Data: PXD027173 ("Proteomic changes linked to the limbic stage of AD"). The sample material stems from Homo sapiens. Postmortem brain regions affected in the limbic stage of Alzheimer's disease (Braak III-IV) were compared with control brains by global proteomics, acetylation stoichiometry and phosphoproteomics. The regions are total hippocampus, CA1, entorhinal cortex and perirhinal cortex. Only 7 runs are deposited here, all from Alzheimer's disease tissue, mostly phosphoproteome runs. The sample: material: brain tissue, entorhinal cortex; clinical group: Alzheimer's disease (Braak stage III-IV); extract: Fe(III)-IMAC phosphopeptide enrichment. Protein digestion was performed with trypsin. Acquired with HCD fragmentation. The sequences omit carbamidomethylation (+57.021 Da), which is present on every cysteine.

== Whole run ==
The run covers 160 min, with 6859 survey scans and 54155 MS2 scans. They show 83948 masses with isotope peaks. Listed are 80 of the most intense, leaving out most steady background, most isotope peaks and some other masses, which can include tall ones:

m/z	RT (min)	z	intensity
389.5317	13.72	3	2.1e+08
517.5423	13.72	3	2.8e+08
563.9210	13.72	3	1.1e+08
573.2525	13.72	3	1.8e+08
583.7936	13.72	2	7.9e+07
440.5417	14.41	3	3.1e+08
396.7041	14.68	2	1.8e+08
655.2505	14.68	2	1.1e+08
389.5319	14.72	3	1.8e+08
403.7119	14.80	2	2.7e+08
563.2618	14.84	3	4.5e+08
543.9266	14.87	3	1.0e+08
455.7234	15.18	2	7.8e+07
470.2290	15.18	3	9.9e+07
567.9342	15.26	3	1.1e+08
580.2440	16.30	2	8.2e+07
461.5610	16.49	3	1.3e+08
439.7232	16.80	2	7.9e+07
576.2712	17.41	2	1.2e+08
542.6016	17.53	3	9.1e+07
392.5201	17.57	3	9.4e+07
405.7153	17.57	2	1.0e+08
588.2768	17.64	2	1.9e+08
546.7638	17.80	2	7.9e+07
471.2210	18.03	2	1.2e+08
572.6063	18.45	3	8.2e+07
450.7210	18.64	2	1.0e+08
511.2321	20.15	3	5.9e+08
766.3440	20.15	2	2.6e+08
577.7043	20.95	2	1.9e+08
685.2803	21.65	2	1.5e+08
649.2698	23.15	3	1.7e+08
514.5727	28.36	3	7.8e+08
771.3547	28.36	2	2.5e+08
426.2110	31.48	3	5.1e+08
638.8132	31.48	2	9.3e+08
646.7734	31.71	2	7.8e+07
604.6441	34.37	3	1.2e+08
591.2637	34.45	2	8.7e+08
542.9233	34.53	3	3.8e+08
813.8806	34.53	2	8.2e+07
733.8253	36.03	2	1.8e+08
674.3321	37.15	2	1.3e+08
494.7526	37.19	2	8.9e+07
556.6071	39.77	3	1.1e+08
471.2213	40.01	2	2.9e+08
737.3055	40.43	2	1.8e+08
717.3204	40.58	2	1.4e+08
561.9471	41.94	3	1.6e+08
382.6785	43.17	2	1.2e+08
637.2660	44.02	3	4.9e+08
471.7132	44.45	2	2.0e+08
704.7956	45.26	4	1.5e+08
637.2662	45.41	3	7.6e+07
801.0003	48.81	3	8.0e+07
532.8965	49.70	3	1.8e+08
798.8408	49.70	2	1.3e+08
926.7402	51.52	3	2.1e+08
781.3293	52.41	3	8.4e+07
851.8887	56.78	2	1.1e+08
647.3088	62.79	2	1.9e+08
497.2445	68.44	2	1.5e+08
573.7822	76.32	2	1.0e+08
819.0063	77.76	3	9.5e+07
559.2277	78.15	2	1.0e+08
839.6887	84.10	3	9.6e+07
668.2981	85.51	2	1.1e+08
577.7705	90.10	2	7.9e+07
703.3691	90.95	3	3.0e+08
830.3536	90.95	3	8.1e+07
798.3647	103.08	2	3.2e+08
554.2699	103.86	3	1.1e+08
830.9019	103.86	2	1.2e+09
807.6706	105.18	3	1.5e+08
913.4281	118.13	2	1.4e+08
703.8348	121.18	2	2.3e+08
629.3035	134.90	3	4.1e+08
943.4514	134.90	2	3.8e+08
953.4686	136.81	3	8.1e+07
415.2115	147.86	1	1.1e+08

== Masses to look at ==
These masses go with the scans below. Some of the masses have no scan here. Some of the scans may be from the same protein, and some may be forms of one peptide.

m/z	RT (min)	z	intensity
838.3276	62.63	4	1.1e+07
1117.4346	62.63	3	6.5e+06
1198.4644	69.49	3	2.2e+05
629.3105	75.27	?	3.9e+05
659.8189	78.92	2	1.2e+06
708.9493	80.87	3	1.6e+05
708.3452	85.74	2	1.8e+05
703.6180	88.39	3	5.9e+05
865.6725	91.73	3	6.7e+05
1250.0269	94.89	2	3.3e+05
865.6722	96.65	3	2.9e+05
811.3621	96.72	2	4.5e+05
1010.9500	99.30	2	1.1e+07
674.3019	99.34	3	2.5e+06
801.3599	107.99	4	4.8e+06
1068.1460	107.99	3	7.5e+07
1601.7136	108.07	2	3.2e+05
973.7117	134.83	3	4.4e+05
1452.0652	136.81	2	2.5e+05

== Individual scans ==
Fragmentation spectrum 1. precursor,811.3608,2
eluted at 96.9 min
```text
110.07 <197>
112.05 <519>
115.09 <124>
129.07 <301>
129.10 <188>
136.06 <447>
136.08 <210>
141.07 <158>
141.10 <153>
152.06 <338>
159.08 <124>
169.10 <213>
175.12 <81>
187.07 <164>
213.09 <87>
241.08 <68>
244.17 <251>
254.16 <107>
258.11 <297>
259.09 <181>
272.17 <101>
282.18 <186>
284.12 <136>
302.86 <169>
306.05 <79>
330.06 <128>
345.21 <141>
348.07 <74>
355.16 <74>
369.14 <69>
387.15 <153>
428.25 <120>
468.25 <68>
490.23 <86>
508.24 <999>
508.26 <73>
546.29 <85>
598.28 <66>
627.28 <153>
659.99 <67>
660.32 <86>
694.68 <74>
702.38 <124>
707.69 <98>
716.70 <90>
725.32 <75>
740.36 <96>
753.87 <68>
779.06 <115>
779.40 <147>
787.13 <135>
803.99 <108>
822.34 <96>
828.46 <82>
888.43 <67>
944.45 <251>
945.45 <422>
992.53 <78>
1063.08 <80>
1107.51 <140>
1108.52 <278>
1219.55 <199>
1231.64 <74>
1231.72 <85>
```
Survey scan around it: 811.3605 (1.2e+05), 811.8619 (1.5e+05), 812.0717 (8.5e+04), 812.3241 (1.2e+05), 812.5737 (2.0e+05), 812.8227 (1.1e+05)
Leading candidate: GAEEQYGFLTT[Phospho]PTK
Match confidence: probable, 90%
Next best: GAEEQYGFLT[Phospho]TPTK (unlikely, 5%)
The doubt is over which residue is modified.
From: Microtubule-associated protein 1B (MAP1B, P46821)
Fragment annotation for the first candidate:
```text
110.07 <197> "?"
112.05 <519> "?"
115.09 <124> "?"
129.07 <301> "b2"
129.10 <188> "y1-H2O"
136.06 <447> "?"
136.08 <210> "Y immonium"
141.07 <158> "?"
141.10 <153> "?"
152.06 <338> "?"
159.08 <124> "?"
169.10 <213> "?"
175.12 <81> "?"
187.07 <164> "?"
213.09 <87> "?"
241.08 <68> "?"
244.17 <251> "?"
254.16 <107> "?"
258.11 <297> "b3"
259.09 <181> "?"
272.17 <101> "?"
282.18 <186> "?"
284.12 <136> "?"
302.86 <169> "?"
306.05 <79> "?"
330.06 <128> "?"
345.21 <141> "y3"
348.07 <74> "?"
355.16 <74> "?"
369.14 <69> "b4-H2O"
387.15 <153> "b4"
428.25 <120> "y4-H3PO4"
468.25 <68> "?"
490.23 <86> "?"
508.24 <999> "?"
508.26 <73> "?"
546.29 <85> "?"
598.28 <66> "?"
627.28 <153> "y5"
659.99 <67> "?"
660.32 <86> "?"
694.68 <74> "?"
702.38 <124> "?"
707.69 <98> "?"
716.70 <90> "?"
725.32 <75> "?"
740.36 <96> "y6"
753.87 <68> "?"
779.06 <115> "?"
779.40 <147> "?"
787.13 <135> "?"
803.99 <108> "?"
822.34 <96> "?"
828.46 <82> "?"
888.43 <67> "?"
944.45 <251> "y8"
945.45 <422> "?"
992.53 <78> "?"
1063.08 <80> "?"
1107.51 <140> "y9"
1108.52 <278> "?"
1219.55 <199> "?"
1231.64 <74> "?"
1231.72 <85> "?"
```

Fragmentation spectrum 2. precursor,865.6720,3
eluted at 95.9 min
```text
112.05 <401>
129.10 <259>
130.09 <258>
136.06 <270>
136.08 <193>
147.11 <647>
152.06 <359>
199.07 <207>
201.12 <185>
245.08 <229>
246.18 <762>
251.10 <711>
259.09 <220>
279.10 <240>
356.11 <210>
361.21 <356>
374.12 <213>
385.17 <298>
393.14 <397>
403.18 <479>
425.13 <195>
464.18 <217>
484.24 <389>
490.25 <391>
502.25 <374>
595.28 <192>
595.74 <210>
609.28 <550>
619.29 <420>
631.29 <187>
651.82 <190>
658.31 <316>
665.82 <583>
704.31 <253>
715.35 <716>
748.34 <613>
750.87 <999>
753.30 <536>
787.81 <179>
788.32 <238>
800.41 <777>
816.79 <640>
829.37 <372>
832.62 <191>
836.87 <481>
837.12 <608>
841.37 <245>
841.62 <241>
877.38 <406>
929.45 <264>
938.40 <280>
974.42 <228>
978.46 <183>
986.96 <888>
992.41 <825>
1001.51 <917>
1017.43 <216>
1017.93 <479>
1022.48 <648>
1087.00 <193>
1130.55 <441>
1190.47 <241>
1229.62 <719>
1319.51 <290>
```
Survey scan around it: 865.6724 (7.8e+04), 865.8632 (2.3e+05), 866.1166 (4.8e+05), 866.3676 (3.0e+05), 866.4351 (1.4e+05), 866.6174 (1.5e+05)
Leading candidate: DYNASASTIS[Phospho]PPSS[Phospho]M[Oxidation]EEDKFSR
Match confidence: unlikely, 35%
Next best: DYNASASTIS[Phospho]PPS[Phospho]SM[Oxidation]EEDKFSR (unlikely, 30%); DYNASASTIS[Phospho]PPSSM[Oxidation]EEDKFS[Phospho]R (unlikely, 20%)
The doubt is over which residue is modified.
From: Microtubule-associated protein 1B (MAP1B, P46821)
Fragment annotation for the first candidate:
```text
112.05 <401> "?"
129.10 <259> "?"
130.09 <258> "?"
136.06 <270> "?"
136.08 <193> "Y immonium"
147.11 <647> "?"
152.06 <359> "?"
199.07 <207> "?"
201.12 <185> "?"
245.08 <229> "?"
246.18 <762> "?"
251.10 <711> "a2"
259.09 <220> "?"
279.10 <240> "b2"
356.11 <210> "?"
361.21 <356> "?"
374.12 <213> "?"
385.17 <298> "?"
393.14 <397> "b3"
403.18 <479> "?"
425.13 <195> "?"
464.18 <217> "b4"
484.24 <389> "?"
490.25 <391> "?"
502.25 <374> "?"
595.28 <192> "?"
595.74 <210> "?"
609.28 <550> "?"
619.29 <420> "?"
631.29 <187> "?"
651.82 <190> "?"
658.31 <316> "?"
665.82 <583> "?"
704.31 <253> "y12-H3PO4(2+)"
715.35 <716> "?"
748.34 <613> "?"
750.87 <999> "?"
753.30 <536> "y12(2+)"
787.81 <179> "y13-H3PO4(2+)"
788.32 <238> "y13-H3PO4(2+) 13C"
800.41 <777> "?"
816.79 <640> "?"
829.37 <372> "?"
832.62 <191> "?"
836.87 <481> "?"
837.12 <608> "?"
841.37 <245> "?"
841.62 <241> "?"
877.38 <406> "?"
929.45 <264> "?"
938.40 <280> "y16-H3PO4(2+)"
974.42 <228> "?"
978.46 <183> "?"
986.96 <888> "?"
992.41 <825> "?"
1001.51 <917> "?"
1017.43 <216> "y18-H3PO4(2+)"
1017.93 <479> "y18-H3PO4(2+) 13C"
1022.48 <648> "?"
1087.00 <193> "?"
1130.55 <441> "?"
1190.47 <241> "?"
1229.62 <719> "?"
1319.51 <290> "?"
```

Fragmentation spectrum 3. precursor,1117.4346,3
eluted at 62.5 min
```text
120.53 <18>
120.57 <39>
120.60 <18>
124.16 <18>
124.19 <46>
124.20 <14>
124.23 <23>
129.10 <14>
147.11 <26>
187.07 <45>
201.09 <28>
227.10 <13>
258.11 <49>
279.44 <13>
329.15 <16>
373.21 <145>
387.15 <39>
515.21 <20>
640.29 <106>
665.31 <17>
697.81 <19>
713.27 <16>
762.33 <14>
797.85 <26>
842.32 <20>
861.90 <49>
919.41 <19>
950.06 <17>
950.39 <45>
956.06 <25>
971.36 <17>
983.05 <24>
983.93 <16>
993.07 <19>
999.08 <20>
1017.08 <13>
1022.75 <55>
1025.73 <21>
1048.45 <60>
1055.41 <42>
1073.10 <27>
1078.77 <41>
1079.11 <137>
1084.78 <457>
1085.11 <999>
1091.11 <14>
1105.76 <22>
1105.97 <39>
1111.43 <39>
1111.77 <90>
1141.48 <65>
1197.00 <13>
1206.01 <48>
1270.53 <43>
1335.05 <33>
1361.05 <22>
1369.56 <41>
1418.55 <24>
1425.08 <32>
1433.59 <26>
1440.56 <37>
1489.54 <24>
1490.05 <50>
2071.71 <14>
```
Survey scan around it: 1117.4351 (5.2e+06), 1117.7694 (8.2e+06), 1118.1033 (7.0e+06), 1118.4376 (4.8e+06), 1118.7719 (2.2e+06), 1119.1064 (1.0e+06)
Leading candidate: GEAEQS[Phospho]EEEADEEDKAEDAREEEYEPEK
Match confidence: confident, 99%
From: Microtubule-associated protein 1B (MAP1B, P46821)
Fragment annotation:
```text
120.53 <18> "?"
120.57 <39> "?"
120.60 <18> "?"
124.16 <18> "?"
124.19 <46> "?"
124.20 <14> "?"
124.23 <23> "?"
129.10 <14> "y1-H2O"
147.11 <26> "y1"
187.07 <45> "b2"
201.09 <28> "EA internal"
227.10 <13> "EP internal"
258.11 <49> "b3"
279.44 <13> "?"
329.15 <16> "AEQ internal"
373.21 <145> "y3"
387.15 <39> "b4"
515.21 <20> "b5"
640.29 <106> "y10(2+)"
665.31 <17> "y5"
697.81 <19> "y11(2+)"
713.27 <16> "b7-H3PO4"
762.33 <14> "y12(2+)"
797.85 <26> "y13(2+)"
842.32 <20> "b8-H3PO4"
861.90 <49> "y14(2+)"
919.41 <19> "y15(2+)"
950.06 <17> "?"
950.39 <45> "?"
956.06 <25> "?"
971.36 <17> "b9-H3PO4"
983.05 <24> "?"
983.93 <16> "y16(2+)"
993.07 <19> "?"
999.08 <20> "?"
1017.08 <13> "?"
1022.75 <55> "?"
1025.73 <21> "?"
1048.45 <60> "y17(2+)"
1055.41 <42> "y26(3+)"
1073.10 <27> "?"
1078.77 <41> "?"
1079.11 <137> "?"
1084.78 <457> "parent-H3PO4(3+)"
1085.11 <999> "parent-H3PO4(3+) 13C"
1091.11 <14> "?"
1105.76 <22> "?"
1105.97 <39> "y18(2+)"
1111.43 <39> "parent-H2O(3+)"
1111.77 <90> "parent-NH3(3+)"
1141.48 <65> "y19(2+)"
1197.00 <13> "y20-H2O(2+)"
1206.01 <48> "y20(2+)"
1270.53 <43> "y21(2+)"
1335.05 <33> "y22(2+)"
1361.05 <22> "?"
1369.56 <41> "y23-H3PO4(2+)"
1418.55 <24> "y23(2+)"
1425.08 <32> "?"
1433.59 <26> "y24-H3PO4(2+)"
1440.56 <37> "b25-H3PO4(2+)"
1489.54 <24> "b25(2+)"
1490.05 <50> "b25(2+) 13C"
2071.71 <14> "b18"
```

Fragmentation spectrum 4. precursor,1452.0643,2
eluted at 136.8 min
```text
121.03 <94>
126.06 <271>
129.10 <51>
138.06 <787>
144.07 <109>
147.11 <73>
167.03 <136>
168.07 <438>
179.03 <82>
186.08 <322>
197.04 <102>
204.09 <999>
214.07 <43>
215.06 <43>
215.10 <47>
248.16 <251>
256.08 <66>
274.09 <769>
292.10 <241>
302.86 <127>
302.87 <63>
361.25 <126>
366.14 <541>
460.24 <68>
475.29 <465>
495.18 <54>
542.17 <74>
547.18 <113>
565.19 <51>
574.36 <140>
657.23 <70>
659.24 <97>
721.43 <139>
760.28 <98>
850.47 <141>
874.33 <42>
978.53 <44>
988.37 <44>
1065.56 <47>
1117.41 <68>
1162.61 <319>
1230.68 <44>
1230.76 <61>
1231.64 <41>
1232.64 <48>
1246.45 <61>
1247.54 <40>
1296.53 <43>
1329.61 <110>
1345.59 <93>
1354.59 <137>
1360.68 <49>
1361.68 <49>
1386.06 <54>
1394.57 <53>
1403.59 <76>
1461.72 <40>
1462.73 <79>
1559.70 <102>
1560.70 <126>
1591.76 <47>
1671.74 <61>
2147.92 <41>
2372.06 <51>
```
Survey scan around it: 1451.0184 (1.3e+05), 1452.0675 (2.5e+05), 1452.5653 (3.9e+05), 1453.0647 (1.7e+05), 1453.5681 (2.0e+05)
Leading candidate: DVMS[Phospho]DETNNEETES[Phospho]PSQEFVNITK
Match confidence: likely, 75%
Next best: DVMSDET[Phospho]NNEETES[Phospho]PSQEFVNITK (unlikely, 20%)
The doubt is over which residue is modified.
From: Microtubule-associated protein 1B (MAP1B, P46821)
Fragment annotation for the first candidate:
```text
121.03 <94> "?"
126.06 <271> "?"
129.10 <51> "y1-H2O"
138.06 <787> "?"
144.07 <109> "?"
147.11 <73> "y1"
167.03 <136> "?"
168.07 <438> "?"
179.03 <82> "?"
186.08 <322> "?"
197.04 <102> "?"
204.09 <999> "?"
214.07 <43> "?"
215.06 <43> "?"
215.10 <47> "b2"
248.16 <251> "y2"
256.08 <66> "?"
274.09 <769> "?"
292.10 <241> "?"
302.86 <127> "?"
302.87 <63> "?"
361.25 <126> "y3"
366.14 <541> "?"
460.24 <68> "?"
475.29 <465> "y4"
495.18 <54> "?"
542.17 <74> "?"
547.18 <113> "?"
565.19 <51> "?"
574.36 <140> "y5"
657.23 <70> "?"
659.24 <97> "b6-H3PO4"
721.43 <139> "y6"
760.28 <98> "b7-H3PO4"
850.47 <141> "y7"
874.33 <42> "b8-H3PO4"
978.53 <44> "y8"
988.37 <44> "b9-H3PO4"
1065.56 <47> "y9"
1117.41 <68> "b10-H3PO4"
1162.61 <319> "y10"
1230.68 <44> "?"
1230.76 <61> "?"
1231.64 <41> "y11-H3PO4"
1232.64 <48> "y11-H3PO4 13C"
1246.45 <61> "b11-H3PO4"
1247.54 <40> "?"
1296.53 <43> "?"
1329.61 <110> "y11"
1345.59 <93> "?"
1354.59 <137> "?"
1360.68 <49> "y12-H3PO4"
1361.68 <49> "y12-H3PO4 13C"
1386.06 <54> "?"
1394.57 <53> "?"
1403.59 <76> "?"
1461.72 <40> "y13-H3PO4"
1462.73 <79> "?"
1559.70 <102> "y13"
1560.70 <126> "y13 13C"
1591.76 <47> "?"
1671.74 <61> "?"
2147.92 <41> "?"
2372.06 <51> "?"
```

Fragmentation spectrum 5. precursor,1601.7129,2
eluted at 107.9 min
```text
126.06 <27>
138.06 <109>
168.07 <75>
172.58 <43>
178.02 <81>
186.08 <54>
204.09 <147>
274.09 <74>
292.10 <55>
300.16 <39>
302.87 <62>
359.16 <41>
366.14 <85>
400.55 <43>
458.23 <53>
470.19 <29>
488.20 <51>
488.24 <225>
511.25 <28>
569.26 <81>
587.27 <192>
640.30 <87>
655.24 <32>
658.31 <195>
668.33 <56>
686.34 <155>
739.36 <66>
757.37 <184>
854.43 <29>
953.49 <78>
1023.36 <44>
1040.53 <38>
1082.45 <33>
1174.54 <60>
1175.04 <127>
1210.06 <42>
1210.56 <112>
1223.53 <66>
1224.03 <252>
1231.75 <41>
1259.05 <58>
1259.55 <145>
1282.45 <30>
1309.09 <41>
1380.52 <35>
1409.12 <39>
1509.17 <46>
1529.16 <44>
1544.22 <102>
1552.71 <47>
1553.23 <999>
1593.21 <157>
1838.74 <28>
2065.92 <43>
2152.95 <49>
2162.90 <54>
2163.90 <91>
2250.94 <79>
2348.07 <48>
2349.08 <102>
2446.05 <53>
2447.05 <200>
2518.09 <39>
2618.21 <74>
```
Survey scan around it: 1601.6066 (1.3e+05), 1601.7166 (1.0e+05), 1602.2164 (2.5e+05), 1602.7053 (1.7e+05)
Leading candidate: VSAEAEVAPVSPEVTQEVVEEHCAS[Phospho]PEDK
Match confidence: probable, 90%
From: Microtubule-associated protein 1B (MAP1B, P46821)
Fragment annotation:
```text
126.06 <27> "?"
138.06 <109> "?"
168.07 <75> "?"
172.58 <43> "?"
178.02 <81> "?"
186.08 <54> "?"
204.09 <147> "?"
274.09 <74> "?"
292.10 <55> "?"
300.16 <39> "AEV internal"
302.87 <62> "?"
359.16 <41> "TQE internal"
366.14 <85> "?"
400.55 <43> "?"
458.23 <53> "b5"
470.19 <29> "?"
488.20 <51> "?"
488.24 <225> "y4"
511.25 <28> "?"
569.26 <81> "b6-H2O"
587.27 <192> "b6"
640.30 <87> "?"
655.24 <32> "y5"
658.31 <195> "?"
668.33 <56> "b7-H2O"
686.34 <155> "b7"
739.36 <66> "b8-H2O"
757.37 <184> "b8"
854.43 <29> "b9"
953.49 <78> "b10"
1023.36 <44> "y8"
1040.53 <38> "b11"
1082.45 <33> "?"
1174.54 <60> "y21-H3PO4(2+)"
1175.04 <127> "y21-H3PO4(2+) 13C"
1210.06 <42> "y22-H3PO4(2+)"
1210.56 <112> "y22-H3PO4(2+) 13C"
1223.53 <66> "y21(2+)"
1224.03 <252> "?"
1231.75 <41> "?"
1259.05 <58> "y22(2+)"
1259.55 <145> "y22(2+) 13C"
1282.45 <30> "?"
1309.09 <41> "?"
1380.52 <35> "y11"
1409.12 <39> "?"
1509.17 <46> "?"
1529.16 <44> "?"
1544.22 <102> "?"
1552.71 <47> "?"
1553.23 <999> "?"
1593.21 <157> "parent-NH3(2+)"
1838.74 <28> "?"
2065.92 <43> "?"
2152.95 <49> "?"
2162.90 <54> "y18"
2163.90 <91> "y18 13C"
2250.94 <79> "?"
2348.07 <48> "y21-H3PO4"
2349.08 <102> "y21-H3PO4 13C"
2446.05 <53> "y21"
2447.05 <200> "?"
2518.09 <39> "?"
2618.21 <74> "?"
```

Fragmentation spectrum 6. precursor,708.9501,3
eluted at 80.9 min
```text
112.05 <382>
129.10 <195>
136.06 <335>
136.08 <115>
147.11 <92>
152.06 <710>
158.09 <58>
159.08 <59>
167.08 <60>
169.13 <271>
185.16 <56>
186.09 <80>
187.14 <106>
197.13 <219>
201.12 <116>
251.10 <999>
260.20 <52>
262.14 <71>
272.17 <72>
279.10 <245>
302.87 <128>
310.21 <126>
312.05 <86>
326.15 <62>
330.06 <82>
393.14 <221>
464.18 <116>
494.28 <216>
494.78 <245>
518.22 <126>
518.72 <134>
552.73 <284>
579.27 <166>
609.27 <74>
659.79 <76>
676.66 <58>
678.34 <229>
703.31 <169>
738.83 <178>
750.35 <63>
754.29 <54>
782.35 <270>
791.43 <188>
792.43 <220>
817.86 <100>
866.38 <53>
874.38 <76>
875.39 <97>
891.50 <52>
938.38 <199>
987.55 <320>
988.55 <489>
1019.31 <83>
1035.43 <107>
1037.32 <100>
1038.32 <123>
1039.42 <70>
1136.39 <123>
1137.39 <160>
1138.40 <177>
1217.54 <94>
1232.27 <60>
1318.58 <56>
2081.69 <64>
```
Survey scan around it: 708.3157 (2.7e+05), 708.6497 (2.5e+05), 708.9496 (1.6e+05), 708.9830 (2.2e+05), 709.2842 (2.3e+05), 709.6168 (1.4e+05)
Leading candidate: DYNASASTIS[Phospho]PPSSM[Oxidation]EEDK
Match confidence: confident, 99%
From: Microtubule-associated protein 1B (MAP1B, P46821)
Fragment annotation:
```text
112.05 <382> "?"
129.10 <195> "y1-H2O"
136.06 <335> "?"
136.08 <115> "Y immonium"
147.11 <92> "y1"
152.06 <710> "?"
158.09 <58> "?"
159.08 <59> "?"
167.08 <60> "?"
169.13 <271> "?"
185.16 <56> "?"
186.09 <80> "?"
187.14 <106> "?"
197.13 <219> "?"
201.12 <116> "?"
251.10 <999> "a2"
260.20 <52> "?"
262.14 <71> "y2"
272.17 <72> "?"
279.10 <245> "b2"
302.87 <128> "?"
310.21 <126> "?"
312.05 <86> "?"
326.15 <62> "?"
330.06 <82> "?"
393.14 <221> "b3"
464.18 <116> "b4"
494.28 <216> "?"
494.78 <245> "?"
518.22 <126> "y9(2+)"
518.72 <134> "y9(2+) 13C"
552.73 <284> "y10-H3PO4(2+)"
579.27 <166> "?"
609.27 <74> "y11-H3PO4(2+)"
659.79 <76> "y12-H3PO4(2+)"
676.66 <58> "?"
678.34 <229> "?"
703.31 <169> "y13-H3PO4(2+)"
738.83 <178> "y14-H3PO4(2+)"
750.35 <63> "?"
754.29 <54> "y6"
782.35 <270> "y15-H3PO4(2+)"
791.43 <188> "?"
792.43 <220> "?"
817.86 <100> "y16-H3PO4(2+)"
866.38 <53> "?"
874.38 <76> "y8-CH4SO"
875.39 <97> "?"
891.50 <52> "?"
938.38 <199> "y8"
987.55 <320> "?"
988.55 <489> "?"
1019.31 <83> "?"
1035.43 <107> "y9"
1037.32 <100> "?"
1038.32 <123> "?"
1039.42 <70> "?"
1136.39 <123> "?"
1137.39 <160> "?"
1138.40 <177> "?"
1217.54 <94> "y11-H3PO4"
1232.27 <60> "?"
1318.58 <56> "y12-H3PO4"
2081.69 <64> "?"
```

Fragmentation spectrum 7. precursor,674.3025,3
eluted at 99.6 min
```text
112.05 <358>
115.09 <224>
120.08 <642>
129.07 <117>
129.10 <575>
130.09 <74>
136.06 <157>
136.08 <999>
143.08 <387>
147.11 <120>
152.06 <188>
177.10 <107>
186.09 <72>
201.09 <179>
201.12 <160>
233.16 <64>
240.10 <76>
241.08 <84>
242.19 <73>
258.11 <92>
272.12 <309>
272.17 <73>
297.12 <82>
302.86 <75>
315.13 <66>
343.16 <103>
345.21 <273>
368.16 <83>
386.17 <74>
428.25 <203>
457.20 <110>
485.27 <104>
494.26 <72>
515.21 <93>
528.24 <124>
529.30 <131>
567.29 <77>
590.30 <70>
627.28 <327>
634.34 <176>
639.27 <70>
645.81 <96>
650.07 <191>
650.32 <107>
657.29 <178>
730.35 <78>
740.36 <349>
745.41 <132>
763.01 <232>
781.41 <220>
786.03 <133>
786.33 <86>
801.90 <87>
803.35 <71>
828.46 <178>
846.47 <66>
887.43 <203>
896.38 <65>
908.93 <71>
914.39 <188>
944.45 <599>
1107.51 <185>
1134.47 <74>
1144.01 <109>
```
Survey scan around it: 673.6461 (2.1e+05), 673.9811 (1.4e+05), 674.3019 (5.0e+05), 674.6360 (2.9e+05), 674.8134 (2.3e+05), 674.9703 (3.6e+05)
Compared with scan 1, this peptide measures about 399.18 Da heavier. The peaks in common include scan 1's y3, y5, y6, y8 and y9. Shifted by that mass: scan 1's b2 to 528.24 (b7 here), b3 to 657.29 (b8 here), b4 to 786.33 (b9 here).
Leading candidate: AAEAGGAEEQYGFLTT[Phospho]PTK
Match confidence: probable, 95%
From: Microtubule-associated protein 1B (MAP1B, P46821)
Fragment annotation:
```text
112.05 <358> "?"
115.09 <224> "a2"
120.08 <642> "F immonium"
129.07 <117> "AG internal"
129.10 <575> "y1-H2O"
130.09 <74> "y1-NH3"
136.06 <157> "?"
136.08 <999> "Y immonium"
143.08 <387> "b2"
147.11 <120> "y1"
152.06 <188> "?"
177.10 <107> "?"
186.09 <72> "AGG internal"
201.09 <179> "AE internal"
201.12 <160> "?"
233.16 <64> "?"
240.10 <76> "EQ-H2O internal"
241.08 <84> "?"
242.19 <73> "?"
258.11 <92> "EQ internal"
272.12 <309> "b3"
272.17 <73> "?"
297.12 <82> "?"
302.86 <75> "?"
315.13 <66> "EAGG internal"
343.16 <103> "b4"
345.21 <273> "y3"
368.16 <83> "?"
386.17 <74> "?"
428.25 <203> "y4-H3PO4"
457.20 <110> "b6"
485.27 <104> "?"
494.26 <72> "?"
515.21 <93> "?"
528.24 <124> "b7"
529.30 <131> "y5-H3PO4"
567.29 <77> "?"
590.30 <70> "?"
627.28 <327> "y5"
634.34 <176> "?"
639.27 <70> "b8-H2O"
645.81 <96> "?"
650.07 <191> "?"
650.32 <107> "?"
657.29 <178> "b8"
730.35 <78> "?"
740.36 <349> "y6"
745.41 <132> "?"
763.01 <232> "?"
781.41 <220> "?"
786.03 <133> "?"
786.33 <86> "b9"
801.90 <87> "?"
803.35 <71> "?"
828.46 <178> "?"
846.47 <66> "y8-H3PO4"
887.43 <203> "y7"
896.38 <65> "b10-H2O"
908.93 <71> "?"
914.39 <188> "b10"
944.45 <599> "y8"
1107.51 <185> "y9"
1134.47 <74> "b12"
1144.01 <109> "?"
```

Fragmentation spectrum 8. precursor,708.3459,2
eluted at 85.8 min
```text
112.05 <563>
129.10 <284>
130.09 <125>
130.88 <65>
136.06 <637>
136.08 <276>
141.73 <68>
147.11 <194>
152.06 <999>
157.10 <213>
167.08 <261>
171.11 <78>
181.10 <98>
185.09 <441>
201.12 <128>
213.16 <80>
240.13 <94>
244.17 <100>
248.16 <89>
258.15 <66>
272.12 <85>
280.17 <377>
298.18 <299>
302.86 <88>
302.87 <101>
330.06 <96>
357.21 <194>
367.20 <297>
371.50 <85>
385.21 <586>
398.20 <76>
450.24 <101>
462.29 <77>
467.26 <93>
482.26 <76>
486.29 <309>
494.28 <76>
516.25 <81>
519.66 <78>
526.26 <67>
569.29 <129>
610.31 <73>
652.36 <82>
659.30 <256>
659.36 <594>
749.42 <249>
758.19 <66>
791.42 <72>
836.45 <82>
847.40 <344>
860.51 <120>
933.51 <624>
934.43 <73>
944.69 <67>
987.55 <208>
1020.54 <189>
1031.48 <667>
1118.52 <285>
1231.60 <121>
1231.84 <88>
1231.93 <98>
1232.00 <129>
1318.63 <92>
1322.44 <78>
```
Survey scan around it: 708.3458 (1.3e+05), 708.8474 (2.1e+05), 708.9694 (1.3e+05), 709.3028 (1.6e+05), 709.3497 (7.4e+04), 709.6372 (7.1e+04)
Leading candidate: PSLSPSPPS[Phospho]PLEK
Match confidence: confident, 99%
From: Microtubule-associated protein 1B (MAP1B, P46821)
Fragment annotation:
```text
112.05 <563> "?"
129.10 <284> "y1-H2O"
130.09 <125> "y1-NH3"
130.88 <65> "?"
136.06 <637> "?"
136.08 <276> "?"
141.73 <68> "?"
147.11 <194> "y1"
152.06 <999> "?"
157.10 <213> "a2"
167.08 <261> "b2-H2O"
171.11 <78> "?"
181.10 <98> "?"
185.09 <441> "b2"
201.12 <128> "SL internal"
213.16 <80> "?"
240.13 <94> "?"
244.17 <100> "?"
248.16 <89> "?"
258.15 <66> "y2-H2O"
272.12 <85> "SPS internal"
280.17 <377> "b3-H2O"
298.18 <299> "b3"
302.86 <88> "?"
302.87 <101> "?"
330.06 <96> "?"
357.21 <194> "a4"
367.20 <297> "b4-H2O"
371.50 <85> "?"
385.21 <586> "b4"
398.20 <76> "?"
450.24 <101> "?"
462.29 <77> "?"
467.26 <93> "y9-H3PO4(2+)"
482.26 <76> "b5"
486.29 <309> "y4"
494.28 <76> "?"
516.25 <81> "y9(2+)"
519.66 <78> "?"
526.26 <67> "?"
569.29 <129> "b6"
610.31 <73> "?"
652.36 <82> "y6-H3PO4"
659.30 <256> "?"
659.36 <594> "parent-H3PO4(2+)"
749.42 <249> "y7-H3PO4"
758.19 <66> "?"
791.42 <72> "?"
836.45 <82> "y8-H3PO4"
847.40 <344> "y7"
860.51 <120> "?"
933.51 <624> "y9-H3PO4"
934.43 <73> "y8"
944.69 <67> "?"
987.55 <208> "?"
1020.54 <189> "y10-H3PO4"
1031.48 <667> "y9"
1118.52 <285> "y10"
1231.60 <121> "y11"
1231.84 <88> "?"
1231.93 <98> "?"
1232.00 <129> "?"
1318.63 <92> "y12"
1322.44 <78> "?"
```

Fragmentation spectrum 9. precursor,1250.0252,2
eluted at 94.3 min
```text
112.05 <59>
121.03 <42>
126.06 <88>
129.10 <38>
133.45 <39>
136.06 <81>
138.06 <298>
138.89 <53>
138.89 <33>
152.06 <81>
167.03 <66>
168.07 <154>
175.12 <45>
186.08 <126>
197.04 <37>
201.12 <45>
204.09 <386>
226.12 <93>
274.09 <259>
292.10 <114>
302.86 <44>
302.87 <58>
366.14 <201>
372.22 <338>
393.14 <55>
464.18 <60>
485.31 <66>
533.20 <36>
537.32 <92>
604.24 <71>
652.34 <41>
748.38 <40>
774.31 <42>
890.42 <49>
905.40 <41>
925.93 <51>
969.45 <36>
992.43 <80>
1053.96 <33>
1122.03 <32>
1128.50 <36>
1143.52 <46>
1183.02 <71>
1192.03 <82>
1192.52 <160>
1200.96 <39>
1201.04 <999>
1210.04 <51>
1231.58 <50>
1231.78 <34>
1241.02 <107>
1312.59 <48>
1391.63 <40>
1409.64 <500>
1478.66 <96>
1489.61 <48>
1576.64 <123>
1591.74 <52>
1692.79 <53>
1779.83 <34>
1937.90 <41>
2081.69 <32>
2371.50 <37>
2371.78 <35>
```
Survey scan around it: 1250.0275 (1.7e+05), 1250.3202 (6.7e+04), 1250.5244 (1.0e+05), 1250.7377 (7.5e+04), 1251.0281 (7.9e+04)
Relative to scan 6, this peptide measures about 374.21 Da heavier. The peaks in common include that scan's b3 and b4. Shifted by that mass: that scan's y6 to 1128.50 (y9 here), y8 to 1312.59 (y11 here), y9 to 1409.64 (y12 here).
Leading candidate: DYNASASTIS[Phospho]PPSSMEEDKFSR
Match confidence: confident, 98%
From: Microtubule-associated protein 1B (MAP1B, P46821)
Fragment annotation:
```text
112.05 <59> "?"
121.03 <42> "?"
126.06 <88> "?"
129.10 <38> "?"
133.45 <39> "?"
136.06 <81> "?"
138.06 <298> "?"
138.89 <53> "?"
138.89 <33> "?"
152.06 <81> "?"
167.03 <66> "?"
168.07 <154> "?"
175.12 <45> "y1"
186.08 <126> "?"
197.04 <37> "?"
201.12 <45> "?"
204.09 <386> "?"
226.12 <93> "?"
274.09 <259> "?"
292.10 <114> "?"
302.86 <44> "?"
302.87 <58> "?"
366.14 <201> "?"
372.22 <338> "?"
393.14 <55> "b3"
464.18 <60> "b4"
485.31 <66> "?"
533.20 <36> "b5-H2O"
537.32 <92> "y4"
604.24 <71> "b6-H2O"
652.34 <41> "y5"
748.38 <40> "?"
774.31 <42> "?"
890.42 <49> "y16-H3PO4(2+)"
905.40 <41> "b9-H2O"
925.93 <51> "y17-H3PO4(2+)"
969.45 <36> "y18-H3PO4(2+)"
992.43 <80> "b10-H3PO4"
1053.96 <33> "y19(2+)"
1122.03 <32> "?"
1128.50 <36> "y9"
1143.52 <46> "y21-H3PO4(2+)"
1183.02 <71> "?"
1192.03 <82> "?"
1192.52 <160> "?"
1200.96 <39> "?"
1201.04 <999> "parent-H3PO4(2+)"
1210.04 <51> "?"
1231.58 <50> "?"
1231.78 <34> "?"
1241.02 <107> "parent-H2O(2+)"
1312.59 <48> "y11"
1391.63 <40> "y12-H2O"
1409.64 <500> "y12"
1478.66 <96> "y13-H3PO4"
1489.61 <48> "?"
1576.64 <123> "y13"
1591.74 <52> "y14-H3PO4"
1692.79 <53> "y15-H3PO4"
1779.83 <34> "y16-H3PO4"
1937.90 <41> "y18-H3PO4"
2081.69 <32> "?"
2371.50 <37> "?"
2371.78 <35> "?"
```

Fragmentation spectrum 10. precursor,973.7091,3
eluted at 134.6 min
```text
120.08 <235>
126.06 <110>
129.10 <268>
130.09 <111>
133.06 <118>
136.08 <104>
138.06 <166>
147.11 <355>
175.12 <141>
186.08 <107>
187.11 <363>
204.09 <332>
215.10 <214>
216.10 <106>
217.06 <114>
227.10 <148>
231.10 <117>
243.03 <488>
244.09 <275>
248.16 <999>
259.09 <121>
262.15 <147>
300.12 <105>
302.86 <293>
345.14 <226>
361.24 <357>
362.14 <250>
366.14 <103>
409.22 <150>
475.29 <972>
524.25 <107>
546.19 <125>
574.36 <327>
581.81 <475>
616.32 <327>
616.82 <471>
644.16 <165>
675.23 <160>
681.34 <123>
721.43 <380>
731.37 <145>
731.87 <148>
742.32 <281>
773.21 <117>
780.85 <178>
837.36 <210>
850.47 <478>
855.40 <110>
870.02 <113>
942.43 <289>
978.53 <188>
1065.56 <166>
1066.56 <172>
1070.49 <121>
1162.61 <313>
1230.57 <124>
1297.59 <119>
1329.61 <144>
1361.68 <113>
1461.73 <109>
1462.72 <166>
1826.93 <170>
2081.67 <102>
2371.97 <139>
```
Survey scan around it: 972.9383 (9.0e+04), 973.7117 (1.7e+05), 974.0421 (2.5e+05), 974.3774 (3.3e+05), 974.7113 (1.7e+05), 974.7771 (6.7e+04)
Leading candidate: DVM[Oxidation]S[Phospho]DETNNEETES[Phospho]PSQEFVNITK
Match confidence: confident, 98%
From: Microtubule-associated protein 1B (MAP1B, P46821)
Fragment annotation:
```text
120.08 <235> "F immonium"
126.06 <110> "?"
129.10 <268> "y1-H2O"
130.09 <111> "y1-NH3"
133.06 <118> "?"
136.08 <104> "?"
138.06 <166> "?"
147.11 <355> "y1"
175.12 <141> "?"
186.08 <107> "?"
187.11 <363> "a2"
204.09 <332> "?"
215.10 <214> "b2"
216.10 <106> "TN internal"
217.06 <114> "?"
227.10 <148> "?"
231.10 <117> "ET internal"
243.03 <488> "?"
244.09 <275> "NE internal"
248.16 <999> "y2"
259.09 <121> "EE internal"
262.15 <147> "?"
300.12 <105> "?"
302.86 <293> "?"
345.14 <226> "ETN internal"
361.24 <357> "y3"
362.14 <250> "b3"
366.14 <103> "?"
409.22 <150> "?"
475.29 <972> "y4"
524.25 <107> "?"
546.19 <125> "b5-H3PO4"
574.36 <327> "y5"
581.81 <475> "y10(2+)"
616.32 <327> "y11-H3PO4(2+)"
616.82 <471> "y11-H3PO4(2+) 13C"
644.16 <165> "b5"
675.23 <160> "b6-H3PO4"
681.34 <123> "?"
721.43 <380> "y6"
731.37 <145> "y13-H3PO4(2+)"
731.87 <148> "y13-H3PO4(2+) 13C"
742.32 <281> "?"
773.21 <117> "b6"
780.85 <178> "?"
837.36 <210> "?"
850.47 <478> "y7"
855.40 <110> "?"
870.02 <113> "?"
942.43 <289> "?"
978.53 <188> "y8"
1065.56 <166> "y9"
1066.56 <172> "y9 13C"
1070.49 <121> "?"
1162.61 <313> "y10"
1230.57 <124> "?"
1297.59 <119> "?"
1329.61 <144> "y11"
1361.68 <113> "?"
1461.73 <109> "y13-H3PO4"
1462.72 <166> "y13-H3PO4 13C"
1826.93 <170> "?"
2081.67 <102> "?"
2371.97 <139> "?"
```

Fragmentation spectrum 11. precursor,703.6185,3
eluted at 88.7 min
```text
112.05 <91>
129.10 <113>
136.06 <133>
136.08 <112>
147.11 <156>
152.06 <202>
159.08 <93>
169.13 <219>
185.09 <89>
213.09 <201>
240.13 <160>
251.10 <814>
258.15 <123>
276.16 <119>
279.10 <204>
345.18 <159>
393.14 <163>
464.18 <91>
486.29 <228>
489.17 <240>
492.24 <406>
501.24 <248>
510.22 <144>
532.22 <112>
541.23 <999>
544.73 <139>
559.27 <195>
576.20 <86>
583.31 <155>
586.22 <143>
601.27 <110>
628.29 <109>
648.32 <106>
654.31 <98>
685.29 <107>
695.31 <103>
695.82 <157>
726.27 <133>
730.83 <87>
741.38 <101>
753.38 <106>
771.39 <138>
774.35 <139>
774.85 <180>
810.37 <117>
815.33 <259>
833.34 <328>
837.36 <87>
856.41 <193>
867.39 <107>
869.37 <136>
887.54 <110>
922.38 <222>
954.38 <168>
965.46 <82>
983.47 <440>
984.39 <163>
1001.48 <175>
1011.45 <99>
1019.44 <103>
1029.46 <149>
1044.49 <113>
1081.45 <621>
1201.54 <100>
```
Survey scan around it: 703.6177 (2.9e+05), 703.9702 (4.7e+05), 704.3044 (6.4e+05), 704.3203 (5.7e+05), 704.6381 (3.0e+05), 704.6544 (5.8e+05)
Relative to scan 6, this peptide measures about 15.99 Da lighter. The peaks in common include scan 6's b2, b3, b4 and y1. Moved by the same mass, divided by the ion's charge: scan 6's y8 to 922.38, y9 to 1019.44, y9(2+) to 510.22.
Leading candidate: DYNASASTIS[Phospho]PPSSMEEDK
Match confidence: confident, 99%
From: Microtubule-associated protein 1B (MAP1B, P46821)
Fragment annotation:
```text
112.05 <91> "?"
129.10 <113> "y1-H2O"
136.06 <133> "?"
136.08 <112> "Y immonium"
147.11 <156> "y1"
152.06 <202> "?"
159.08 <93> "?"
169.13 <219> "?"
185.09 <89> "?"
213.09 <201> "?"
240.13 <160> "?"
251.10 <814> "a2"
258.15 <123> "?"
276.16 <119> "?"
279.10 <204> "b2"
345.18 <159> "?"
393.14 <163> "b3"
464.18 <91> "b4"
486.29 <228> "?"
489.17 <240> "?"
492.24 <406> "?"
501.24 <248> "?"
510.22 <144> "y9(2+)"
532.22 <112> "?"
541.23 <999> "?"
544.73 <139> "y10-H3PO4(2+)"
559.27 <195> "?"
576.20 <86> "?"
583.31 <155> "?"
586.22 <143> "?"
601.27 <110> "y11-H3PO4(2+)"
628.29 <109> "?"
648.32 <106> "?"
654.31 <98> "?"
685.29 <107> "?"
695.31 <103> "y13-H3PO4(2+)"
695.82 <157> "y13-H3PO4(2+) 13C"
726.27 <133> "?"
730.83 <87> "y14-H3PO4(2+)"
741.38 <101> "?"
753.38 <106> "?"
771.39 <138> "?"
774.35 <139> "y15-H3PO4(2+)"
774.85 <180> "y15-H3PO4(2+) 13C"
810.37 <117> "?"
815.33 <259> "?"
833.34 <328> "?"
837.36 <87> "?"
856.41 <193> "?"
867.39 <107> "?"
869.37 <136> "?"
887.54 <110> "?"
922.38 <222> "y8"
954.38 <168> "?"
965.46 <82> "?"
983.47 <440> "?"
984.39 <163> "?"
1001.48 <175> "?"
1011.45 <99> "?"
1019.44 <103> "y9"
1029.46 <149> "?"
1044.49 <113> "?"
1081.45 <621> "?"
1201.54 <100> "y11-H3PO4"
```

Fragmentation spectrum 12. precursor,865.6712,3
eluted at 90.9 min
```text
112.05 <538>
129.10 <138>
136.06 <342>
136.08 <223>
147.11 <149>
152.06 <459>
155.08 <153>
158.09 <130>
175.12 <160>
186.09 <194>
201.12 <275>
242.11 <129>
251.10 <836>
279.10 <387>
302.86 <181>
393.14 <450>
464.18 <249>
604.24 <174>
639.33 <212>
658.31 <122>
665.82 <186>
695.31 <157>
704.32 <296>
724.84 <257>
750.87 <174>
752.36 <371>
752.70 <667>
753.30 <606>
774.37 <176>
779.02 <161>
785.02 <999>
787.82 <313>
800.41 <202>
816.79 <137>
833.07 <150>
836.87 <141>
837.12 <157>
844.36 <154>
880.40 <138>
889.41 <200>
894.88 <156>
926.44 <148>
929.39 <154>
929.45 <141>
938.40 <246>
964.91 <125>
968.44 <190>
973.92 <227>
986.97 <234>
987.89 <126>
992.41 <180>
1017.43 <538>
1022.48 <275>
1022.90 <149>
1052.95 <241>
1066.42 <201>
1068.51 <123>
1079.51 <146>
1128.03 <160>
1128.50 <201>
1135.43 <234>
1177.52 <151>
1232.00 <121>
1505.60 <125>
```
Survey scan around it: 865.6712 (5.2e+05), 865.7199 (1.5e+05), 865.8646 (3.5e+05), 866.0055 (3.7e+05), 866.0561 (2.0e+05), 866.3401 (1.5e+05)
Leading candidate: DYNASASTIS[Phospho]PPSS[Phospho]M[Oxidation]EEDKFSR
Match confidence: possible, 40%
Next best: DYNASASTIS[Phospho]PPS[Phospho]SM[Oxidation]EEDKFSR (unlikely, 30%); DYNASASTIS[Phospho]PPSSM[Oxidation]EEDKFS[Phospho]R (unlikely, 15%)
The doubt is over which residue is modified.
From: Microtubule-associated protein 1B (MAP1B, P46821)
Fragment annotation for the first candidate:
```text
112.05 <538> "?"
129.10 <138> "?"
136.06 <342> "?"
136.08 <223> "Y immonium"
147.11 <149> "?"
152.06 <459> "?"
155.08 <153> "?"
158.09 <130> "y1-NH3"
175.12 <160> "y1"
186.09 <194> "?"
201.12 <275> "?"
242.11 <129> "?"
251.10 <836> "a2"
279.10 <387> "b2"
302.86 <181> "?"
393.14 <450> "b3"
464.18 <249> "b4"
604.24 <174> "b6-H2O"
639.33 <212> "?"
658.31 <122> "?"
665.82 <186> "?"
695.31 <157> "?"
704.32 <296> "y12-H3PO4(2+)"
724.84 <257> "?"
750.87 <174> "?"
752.36 <371> "?"
752.70 <667> "?"
753.30 <606> "y12(2+)"
774.37 <176> "?"
779.02 <161> "?"
785.02 <999> "?"
787.82 <313> "y13-H3PO4(2+)"
800.41 <202> "?"
816.79 <137> "?"
833.07 <150> "?"
836.87 <141> "?"
837.12 <157> "?"
844.36 <154> "y14-H3PO4(2+)"
880.40 <138> "?"
889.41 <200> "?"
894.88 <156> "y15-H3PO4(2+)"
926.44 <148> "?"
929.39 <154> "?"
929.45 <141> "?"
938.40 <246> "y16-H3PO4(2+)"
964.91 <125> "?"
968.44 <190> "?"
973.92 <227> "y17-H3PO4(2+)"
986.97 <234> "?"
987.89 <126> "?"
992.41 <180> "?"
1017.43 <538> "y18-H3PO4(2+)"
1022.48 <275> "?"
1022.90 <149> "y17(2+)"
1052.95 <241> "y19-H3PO4(2+)"
1066.42 <201> "y18(2+)"
1068.51 <123> "?"
1079.51 <146> "?"
1128.03 <160> "?"
1128.50 <201> "?"
1135.43 <234> "?"
1177.52 <151> "?"
1232.00 <121> "?"
1505.60 <125> "y12"
```

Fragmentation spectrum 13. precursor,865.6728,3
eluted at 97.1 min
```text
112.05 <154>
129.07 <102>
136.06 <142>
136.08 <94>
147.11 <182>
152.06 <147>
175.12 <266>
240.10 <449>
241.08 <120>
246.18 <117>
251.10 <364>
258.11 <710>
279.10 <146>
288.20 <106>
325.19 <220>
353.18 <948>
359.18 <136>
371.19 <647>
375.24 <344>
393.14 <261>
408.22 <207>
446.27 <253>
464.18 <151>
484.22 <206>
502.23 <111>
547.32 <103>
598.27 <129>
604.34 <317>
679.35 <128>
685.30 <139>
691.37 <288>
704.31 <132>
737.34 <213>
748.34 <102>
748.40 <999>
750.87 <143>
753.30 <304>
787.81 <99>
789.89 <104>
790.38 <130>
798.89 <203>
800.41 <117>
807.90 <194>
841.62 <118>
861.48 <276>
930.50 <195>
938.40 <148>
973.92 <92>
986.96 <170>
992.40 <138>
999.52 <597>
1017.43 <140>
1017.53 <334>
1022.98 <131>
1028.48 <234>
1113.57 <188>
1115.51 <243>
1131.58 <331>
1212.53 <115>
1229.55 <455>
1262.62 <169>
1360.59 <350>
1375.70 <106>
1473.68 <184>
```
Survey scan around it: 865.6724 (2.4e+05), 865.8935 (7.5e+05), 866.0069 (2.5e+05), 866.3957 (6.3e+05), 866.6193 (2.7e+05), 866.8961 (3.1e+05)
Leading candidate: DYNASASTIS[Phospho]PPSS[Phospho]M[Oxidation]EEDKFSR
Match confidence: possible, 40%
Next best: DYNASASTIS[Phospho]PPS[Phospho]SM[Oxidation]EEDKFSR (unlikely, 30%); DYNASASTIS[Phospho]PPSSM[Oxidation]EEDKFS[Phospho]R (unlikely, 20%)
The doubt is over which residue is modified.
From: Microtubule-associated protein 1B (MAP1B, P46821)
Fragment annotation for the first candidate:
```text
112.05 <154> "?"
129.07 <102> "?"
136.06 <142> "?"
136.08 <94> "Y immonium"
147.11 <182> "?"
152.06 <147> "?"
175.12 <266> "y1"
240.10 <449> "?"
241.08 <120> "?"
246.18 <117> "?"
251.10 <364> "a2"
258.11 <710> "?"
279.10 <146> "b2"
288.20 <106> "?"
325.19 <220> "?"
353.18 <948> "?"
359.18 <136> "?"
371.19 <647> "?"
375.24 <344> "?"
393.14 <261> "b3"
408.22 <207> "?"
446.27 <253> "?"
464.18 <151> "b4"
484.22 <206> "?"
502.23 <111> "?"
547.32 <103> "?"
598.27 <129> "?"
604.34 <317> "?"
679.35 <128> "?"
685.30 <139> "?"
691.37 <288> "?"
704.31 <132> "y12-H3PO4(2+)"
737.34 <213> "?"
748.34 <102> "?"
748.40 <999> "?"
750.87 <143> "?"
753.30 <304> "y12(2+)"
787.81 <99> "y13-H3PO4(2+)"
789.89 <104> "?"
790.38 <130> "?"
798.89 <203> "?"
800.41 <117> "?"
807.90 <194> "?"
841.62 <118> "?"
861.48 <276> "?"
930.50 <195> "?"
938.40 <148> "y16-H3PO4(2+)"
973.92 <92> "y17-H3PO4(2+)"
986.96 <170> "?"
992.40 <138> "?"
999.52 <597> "?"
1017.43 <140> "y18-H3PO4(2+)"
1017.53 <334> "?"
1022.98 <131> "?"
1028.48 <234> "?"
1113.57 <188> "?"
1115.51 <243> "?"
1131.58 <331> "?"
1212.53 <115> "?"
1229.55 <455> "?"
1262.62 <169> "?"
1360.59 <350> "?"
1375.70 <106> "?"
1473.68 <184> "?"
```

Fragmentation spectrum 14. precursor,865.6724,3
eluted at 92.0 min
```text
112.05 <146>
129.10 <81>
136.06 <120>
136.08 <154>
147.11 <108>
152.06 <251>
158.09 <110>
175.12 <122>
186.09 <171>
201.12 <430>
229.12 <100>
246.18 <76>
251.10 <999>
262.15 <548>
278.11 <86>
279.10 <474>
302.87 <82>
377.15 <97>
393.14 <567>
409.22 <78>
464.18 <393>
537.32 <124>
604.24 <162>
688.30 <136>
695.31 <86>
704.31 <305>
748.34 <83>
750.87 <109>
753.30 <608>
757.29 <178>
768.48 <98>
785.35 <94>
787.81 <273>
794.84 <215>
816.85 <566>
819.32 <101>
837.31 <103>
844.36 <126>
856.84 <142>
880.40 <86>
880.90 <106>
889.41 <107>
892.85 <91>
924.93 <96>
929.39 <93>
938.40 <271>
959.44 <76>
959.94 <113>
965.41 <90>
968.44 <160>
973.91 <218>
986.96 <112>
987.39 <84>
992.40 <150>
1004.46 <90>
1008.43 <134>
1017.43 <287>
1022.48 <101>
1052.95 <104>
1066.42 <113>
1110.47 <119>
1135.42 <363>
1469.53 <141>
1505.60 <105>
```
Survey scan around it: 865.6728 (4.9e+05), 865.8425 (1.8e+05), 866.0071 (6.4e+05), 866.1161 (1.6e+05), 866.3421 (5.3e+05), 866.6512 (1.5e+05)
Compared with scan 9, this peptide measures about 95.96 Da heavier. Recurring here: scan 9's b3, b4, y1 and y4. Moved by the same mass: scan 9's y12 to 1505.60.
Leading candidate: DYNASASTIS[Phospho]PPSS[Phospho]M[Oxidation]EEDKFSR
Match confidence: possible, 55%
Next best: DYNASASTIS[Phospho]PPS[Phospho]SM[Oxidation]EEDKFSR (possible, 45%)
The doubt is over which residue is modified.
From: Microtubule-associated protein 1B (MAP1B, P46821)
Fragment annotation for the first candidate:
```text
112.05 <146> "?"
129.10 <81> "?"
136.06 <120> "?"
136.08 <154> "Y immonium"
147.11 <108> "?"
152.06 <251> "?"
158.09 <110> "y1-NH3"
175.12 <122> "y1"
186.09 <171> "NA internal"
201.12 <430> "?"
229.12 <100> "?"
246.18 <76> "?"
251.10 <999> "a2"
262.15 <548> "y2"
278.11 <86> "YN internal"
279.10 <474> "b2"
302.87 <82> "?"
377.15 <97> "?"
393.14 <567> "b3"
409.22 <78> "y3"
464.18 <393> "b4"
537.32 <124> "y4"
604.24 <162> "b6-H2O"
688.30 <136> "?"
695.31 <86> "?"
704.31 <305> "y12-H3PO4(2+)"
748.34 <83> "?"
750.87 <109> "?"
753.30 <608> "y12(2+)"
757.29 <178> "?"
768.48 <98> "?"
785.35 <94> "?"
787.81 <273> "y13-H3PO4(2+)"
794.84 <215> "?"
816.85 <566> "?"
819.32 <101> "?"
837.31 <103> "?"
844.36 <126> "y14-H3PO4(2+)"
856.84 <142> "?"
880.40 <86> "?"
880.90 <106> "?"
889.41 <107> "?"
892.85 <91> "?"
924.93 <96> "?"
929.39 <93> "?"
938.40 <271> "y16-H3PO4(2+)"
959.44 <76> "?"
959.94 <113> "?"
965.41 <90> "?"
968.44 <160> "?"
973.91 <218> "y17-H3PO4(2+)"
986.96 <112> "?"
987.39 <84> "y16(2+)"
992.40 <150> "?"
1004.46 <90> "?"
1008.43 <134> "?"
1017.43 <287> "y18-H3PO4(2+)"
1022.48 <101> "?"
1052.95 <104> "y19-H3PO4(2+)"
1066.42 <113> "y18(2+)"
1110.47 <119> "?"
1135.42 <363> "?"
1469.53 <141> "?"
1505.60 <105> "y12"
```

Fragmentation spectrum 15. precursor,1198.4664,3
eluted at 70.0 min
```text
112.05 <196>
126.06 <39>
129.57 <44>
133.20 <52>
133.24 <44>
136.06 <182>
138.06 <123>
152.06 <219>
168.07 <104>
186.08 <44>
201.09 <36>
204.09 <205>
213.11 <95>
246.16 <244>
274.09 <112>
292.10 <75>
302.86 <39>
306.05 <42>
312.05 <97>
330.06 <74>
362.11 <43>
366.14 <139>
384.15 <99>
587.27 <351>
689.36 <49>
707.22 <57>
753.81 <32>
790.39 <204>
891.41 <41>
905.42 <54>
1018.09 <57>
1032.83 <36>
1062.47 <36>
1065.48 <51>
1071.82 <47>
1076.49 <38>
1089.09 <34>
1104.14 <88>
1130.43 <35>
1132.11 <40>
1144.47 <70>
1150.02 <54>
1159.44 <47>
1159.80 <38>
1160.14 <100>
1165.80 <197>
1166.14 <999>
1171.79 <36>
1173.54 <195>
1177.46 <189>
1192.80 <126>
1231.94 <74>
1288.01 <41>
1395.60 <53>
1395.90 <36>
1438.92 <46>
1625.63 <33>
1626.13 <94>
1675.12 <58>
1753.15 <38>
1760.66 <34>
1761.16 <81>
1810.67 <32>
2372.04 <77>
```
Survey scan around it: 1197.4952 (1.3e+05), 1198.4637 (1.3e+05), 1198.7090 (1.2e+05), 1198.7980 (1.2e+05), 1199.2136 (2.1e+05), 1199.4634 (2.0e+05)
Leading candidate: AEEDM[Oxidation]DEAIEKGEAEQS[Phospho]EEEADEEDKAEDAR
Match confidence: possible, 60%
Next best: another sequence or form (possible, 40%)
From: Microtubule-associated protein 1B (MAP1B, P46821), if the peptide is right
Fragment annotation:
```text
112.05 <196> "?"
126.06 <39> "?"
129.57 <44> "?"
133.20 <52> "?"
133.24 <44> "?"
136.06 <182> "?"
138.06 <123> "?"
152.06 <219> "?"
168.07 <104> "?"
186.08 <44> "?"
201.09 <36> "b2"
204.09 <205> "?"
213.11 <95> "?"
246.16 <244> "y2"
274.09 <112> "?"
292.10 <75> "?"
302.86 <39> "?"
306.05 <42> "?"
312.05 <97> "?"
330.06 <74> "?"
362.11 <43> "?"
366.14 <139> "?"
384.15 <99> "?"
587.27 <351> "?"
689.36 <49> "y6"
707.22 <57> "b6"
753.81 <32> "y13(2+)"
790.39 <204> "?"
891.41 <41> "?"
905.42 <54> "?"
1018.09 <57> "?"
1032.83 <36> "?"
1062.47 <36> "y9"
1065.48 <51> "?"
1071.82 <47> "?"
1076.49 <38> "?"
1089.09 <34> "?"
1104.14 <88> "?"
1130.43 <35> "y19(2+)"
1132.11 <40> "?"
1144.47 <70> "?"
1150.02 <54> "?"
1159.44 <47> "?"
1159.80 <38> "?"
1160.14 <100> "?"
1165.80 <197> "parent-H3PO4(3+)"
1166.14 <999> "?"
1171.79 <36> "?"
1173.54 <195> "?"
1177.46 <189> "?"
1192.80 <126> "?"
1231.94 <74> "?"
1288.01 <41> "?"
1395.60 <53> "?"
1395.90 <36> "?"
1438.92 <46> "?"
1625.63 <33> "b29-H3PO4(2+)"
1626.13 <94> "b29-H3PO4(2+) 13C"
1675.12 <58> "?"
1753.15 <38> "y30-NH3(2+)"
1760.66 <34> "?"
1761.16 <81> "?"
1810.67 <32> "?"
2372.04 <77> "?"
```

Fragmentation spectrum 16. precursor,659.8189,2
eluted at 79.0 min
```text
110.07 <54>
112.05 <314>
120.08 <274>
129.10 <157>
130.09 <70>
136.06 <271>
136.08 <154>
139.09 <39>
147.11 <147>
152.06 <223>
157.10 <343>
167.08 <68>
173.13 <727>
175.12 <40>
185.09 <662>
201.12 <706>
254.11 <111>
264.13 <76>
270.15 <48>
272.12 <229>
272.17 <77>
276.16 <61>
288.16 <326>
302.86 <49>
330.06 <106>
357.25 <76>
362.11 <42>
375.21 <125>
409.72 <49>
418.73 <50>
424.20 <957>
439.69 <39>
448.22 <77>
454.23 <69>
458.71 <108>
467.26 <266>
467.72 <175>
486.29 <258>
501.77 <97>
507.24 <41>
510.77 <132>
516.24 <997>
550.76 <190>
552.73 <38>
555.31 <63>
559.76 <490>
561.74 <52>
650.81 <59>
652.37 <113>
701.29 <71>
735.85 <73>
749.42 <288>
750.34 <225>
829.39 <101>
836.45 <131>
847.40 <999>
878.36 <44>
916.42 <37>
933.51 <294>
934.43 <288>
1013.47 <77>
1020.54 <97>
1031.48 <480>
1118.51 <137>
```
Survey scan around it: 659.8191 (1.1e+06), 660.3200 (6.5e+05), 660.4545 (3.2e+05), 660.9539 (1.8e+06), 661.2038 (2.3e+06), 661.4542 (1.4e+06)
Relative to scan 8, the neutral mass is about 97.05 Da lighter. The peaks in common include scan 8's y1, y4, y7, y8, y9, y9(2+) and y10. Shifted by that mass: that scan's b3 to 201.12 (b2 here), b4 to 288.16 (b3 here).
Leading candidate: SLSPSPPS[Phospho]PLEK
Match confidence: confident, 99%
From: Microtubule-associated protein 1B (MAP1B, P46821)
Fragment annotation:
```text
110.07 <54> "?"
112.05 <314> "?"
120.08 <274> "?"
129.10 <157> "y1-H2O"
130.09 <70> "y1-NH3"
136.06 <271> "?"
136.08 <154> "?"
139.09 <39> "?"
147.11 <147> "y1"
152.06 <223> "?"
157.10 <343> "SP-CO internal"
167.08 <68> "SP-H2O internal"
173.13 <727> "a2"
175.12 <40> "?"
185.09 <662> "SP internal"
201.12 <706> "b2"
254.11 <111> "SPS-H2O internal"
264.13 <76> "?"
270.15 <48> "b3-H2O"
272.12 <229> "SPS internal"
272.17 <77> "?"
276.16 <61> "y2"
288.16 <326> "b3"
302.86 <49> "?"
330.06 <106> "?"
357.25 <76> "?"
362.11 <42> "PPS[Phospho] internal"
375.21 <125> "y7-H3PO4(2+)"
409.72 <49> "?"
418.73 <50> "y8-H3PO4(2+)"
424.20 <957> "y7(2+)"
439.69 <39> "?"
448.22 <77> "?"
454.23 <69> "b5-H2O"
458.71 <108> "y8-H2O(2+)"
467.26 <266> "y9-H3PO4(2+)"
467.72 <175> "y8(2+)"
486.29 <258> "y4"
501.77 <97> "?"
507.24 <41> "y9-H2O(2+)"
510.77 <132> "y10-H3PO4(2+)"
516.24 <997> "y9(2+)"
550.76 <190> "y10-H2O(2+)"
552.73 <38> "?"
555.31 <63> "y5-H3PO4"
559.76 <490> "y10(2+)"
561.74 <52> "?"
650.81 <59> "parent-H2O(2+)"
652.37 <113> "y6-H3PO4"
701.29 <71> "PPS[Phospho]PLE internal"
735.85 <73> "?"
749.42 <288> "y7-H3PO4"
750.34 <225> "y6"
829.39 <101> "y7-H2O"
836.45 <131> "y8-H3PO4"
847.40 <999> "y7"
878.36 <44> "?"
916.42 <37> "y8-H2O"
933.51 <294> "y9-H3PO4"
934.43 <288> "y8"
1013.47 <77> "y9-H2O"
1020.54 <97> "y10-H3PO4"
1031.48 <480> "y9"
1118.51 <137> "y10"
```

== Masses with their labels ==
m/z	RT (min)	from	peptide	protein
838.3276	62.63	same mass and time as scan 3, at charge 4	GEAEQS[Phospho]EEEADEEDKAEDAREEEYEPEK	MAP1B
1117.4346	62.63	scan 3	GEAEQS[Phospho]EEEADEEDKAEDAREEEYEPEK	MAP1B
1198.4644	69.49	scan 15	AEEDM[Oxidation]DEAIEKGEAEQS[Phospho]EEEADEEDKAEDAR (uncertain)	MAP1B, if the peptide is right
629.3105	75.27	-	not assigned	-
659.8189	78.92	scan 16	SLSPSPPS[Phospho]PLEK	MAP1B
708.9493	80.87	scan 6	DYNASASTIS[Phospho]PPSSM[Oxidation]EEDK	MAP1B
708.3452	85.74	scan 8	PSLSPSPPS[Phospho]PLEK	MAP1B
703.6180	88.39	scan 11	DYNASASTIS[Phospho]PPSSMEEDK	MAP1B
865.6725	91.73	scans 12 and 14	DYNASASTIS[Phospho]PPSS[Phospho]M[Oxidation]EEDKFSR (site uncertain)	MAP1B
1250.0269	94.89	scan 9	DYNASASTIS[Phospho]PPSSMEEDKFSR	MAP1B
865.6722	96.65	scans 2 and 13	DYNASASTIS[Phospho]PPSS[Phospho]M[Oxidation]EEDKFSR (site uncertain)	MAP1B
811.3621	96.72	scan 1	GAEEQYGFLTT[Phospho]PTK (site uncertain)	MAP1B
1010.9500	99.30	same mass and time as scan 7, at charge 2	AAEAGGAEEQYGFLTT[Phospho]PTK	MAP1B
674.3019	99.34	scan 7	AAEAGGAEEQYGFLTT[Phospho]PTK	MAP1B
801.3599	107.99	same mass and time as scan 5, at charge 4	VSAEAEVAPVSPEVTQEVVEEHCAS[Phospho]PEDK	MAP1B
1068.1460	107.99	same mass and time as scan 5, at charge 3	VSAEAEVAPVSPEVTQEVVEEHCAS[Phospho]PEDK	MAP1B
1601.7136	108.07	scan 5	VSAEAEVAPVSPEVTQEVVEEHCAS[Phospho]PEDK	MAP1B
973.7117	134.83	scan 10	DVM[Oxidation]S[Phospho]DETNNEETES[Phospho]PSQEFVNITK	MAP1B
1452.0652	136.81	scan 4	DVMS[Phospho]DETNNEETES[Phospho]PSQEFVNITK (site uncertain)	MAP1B

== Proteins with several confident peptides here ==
- Scans 1, 2, 3, 4, 5, 6, 7, 8, 9, 10, 11, 12, 13, 14 and 16: 9 peptides of Microtubule-associated protein 1B (MAP1B, P46821). These scans cover residues 1011-1038, 1052-1070, 1141-1164, 1199-1220, 1257-1269 and 1288-1316 of its 2468 residues. Scan 15 may belong here too.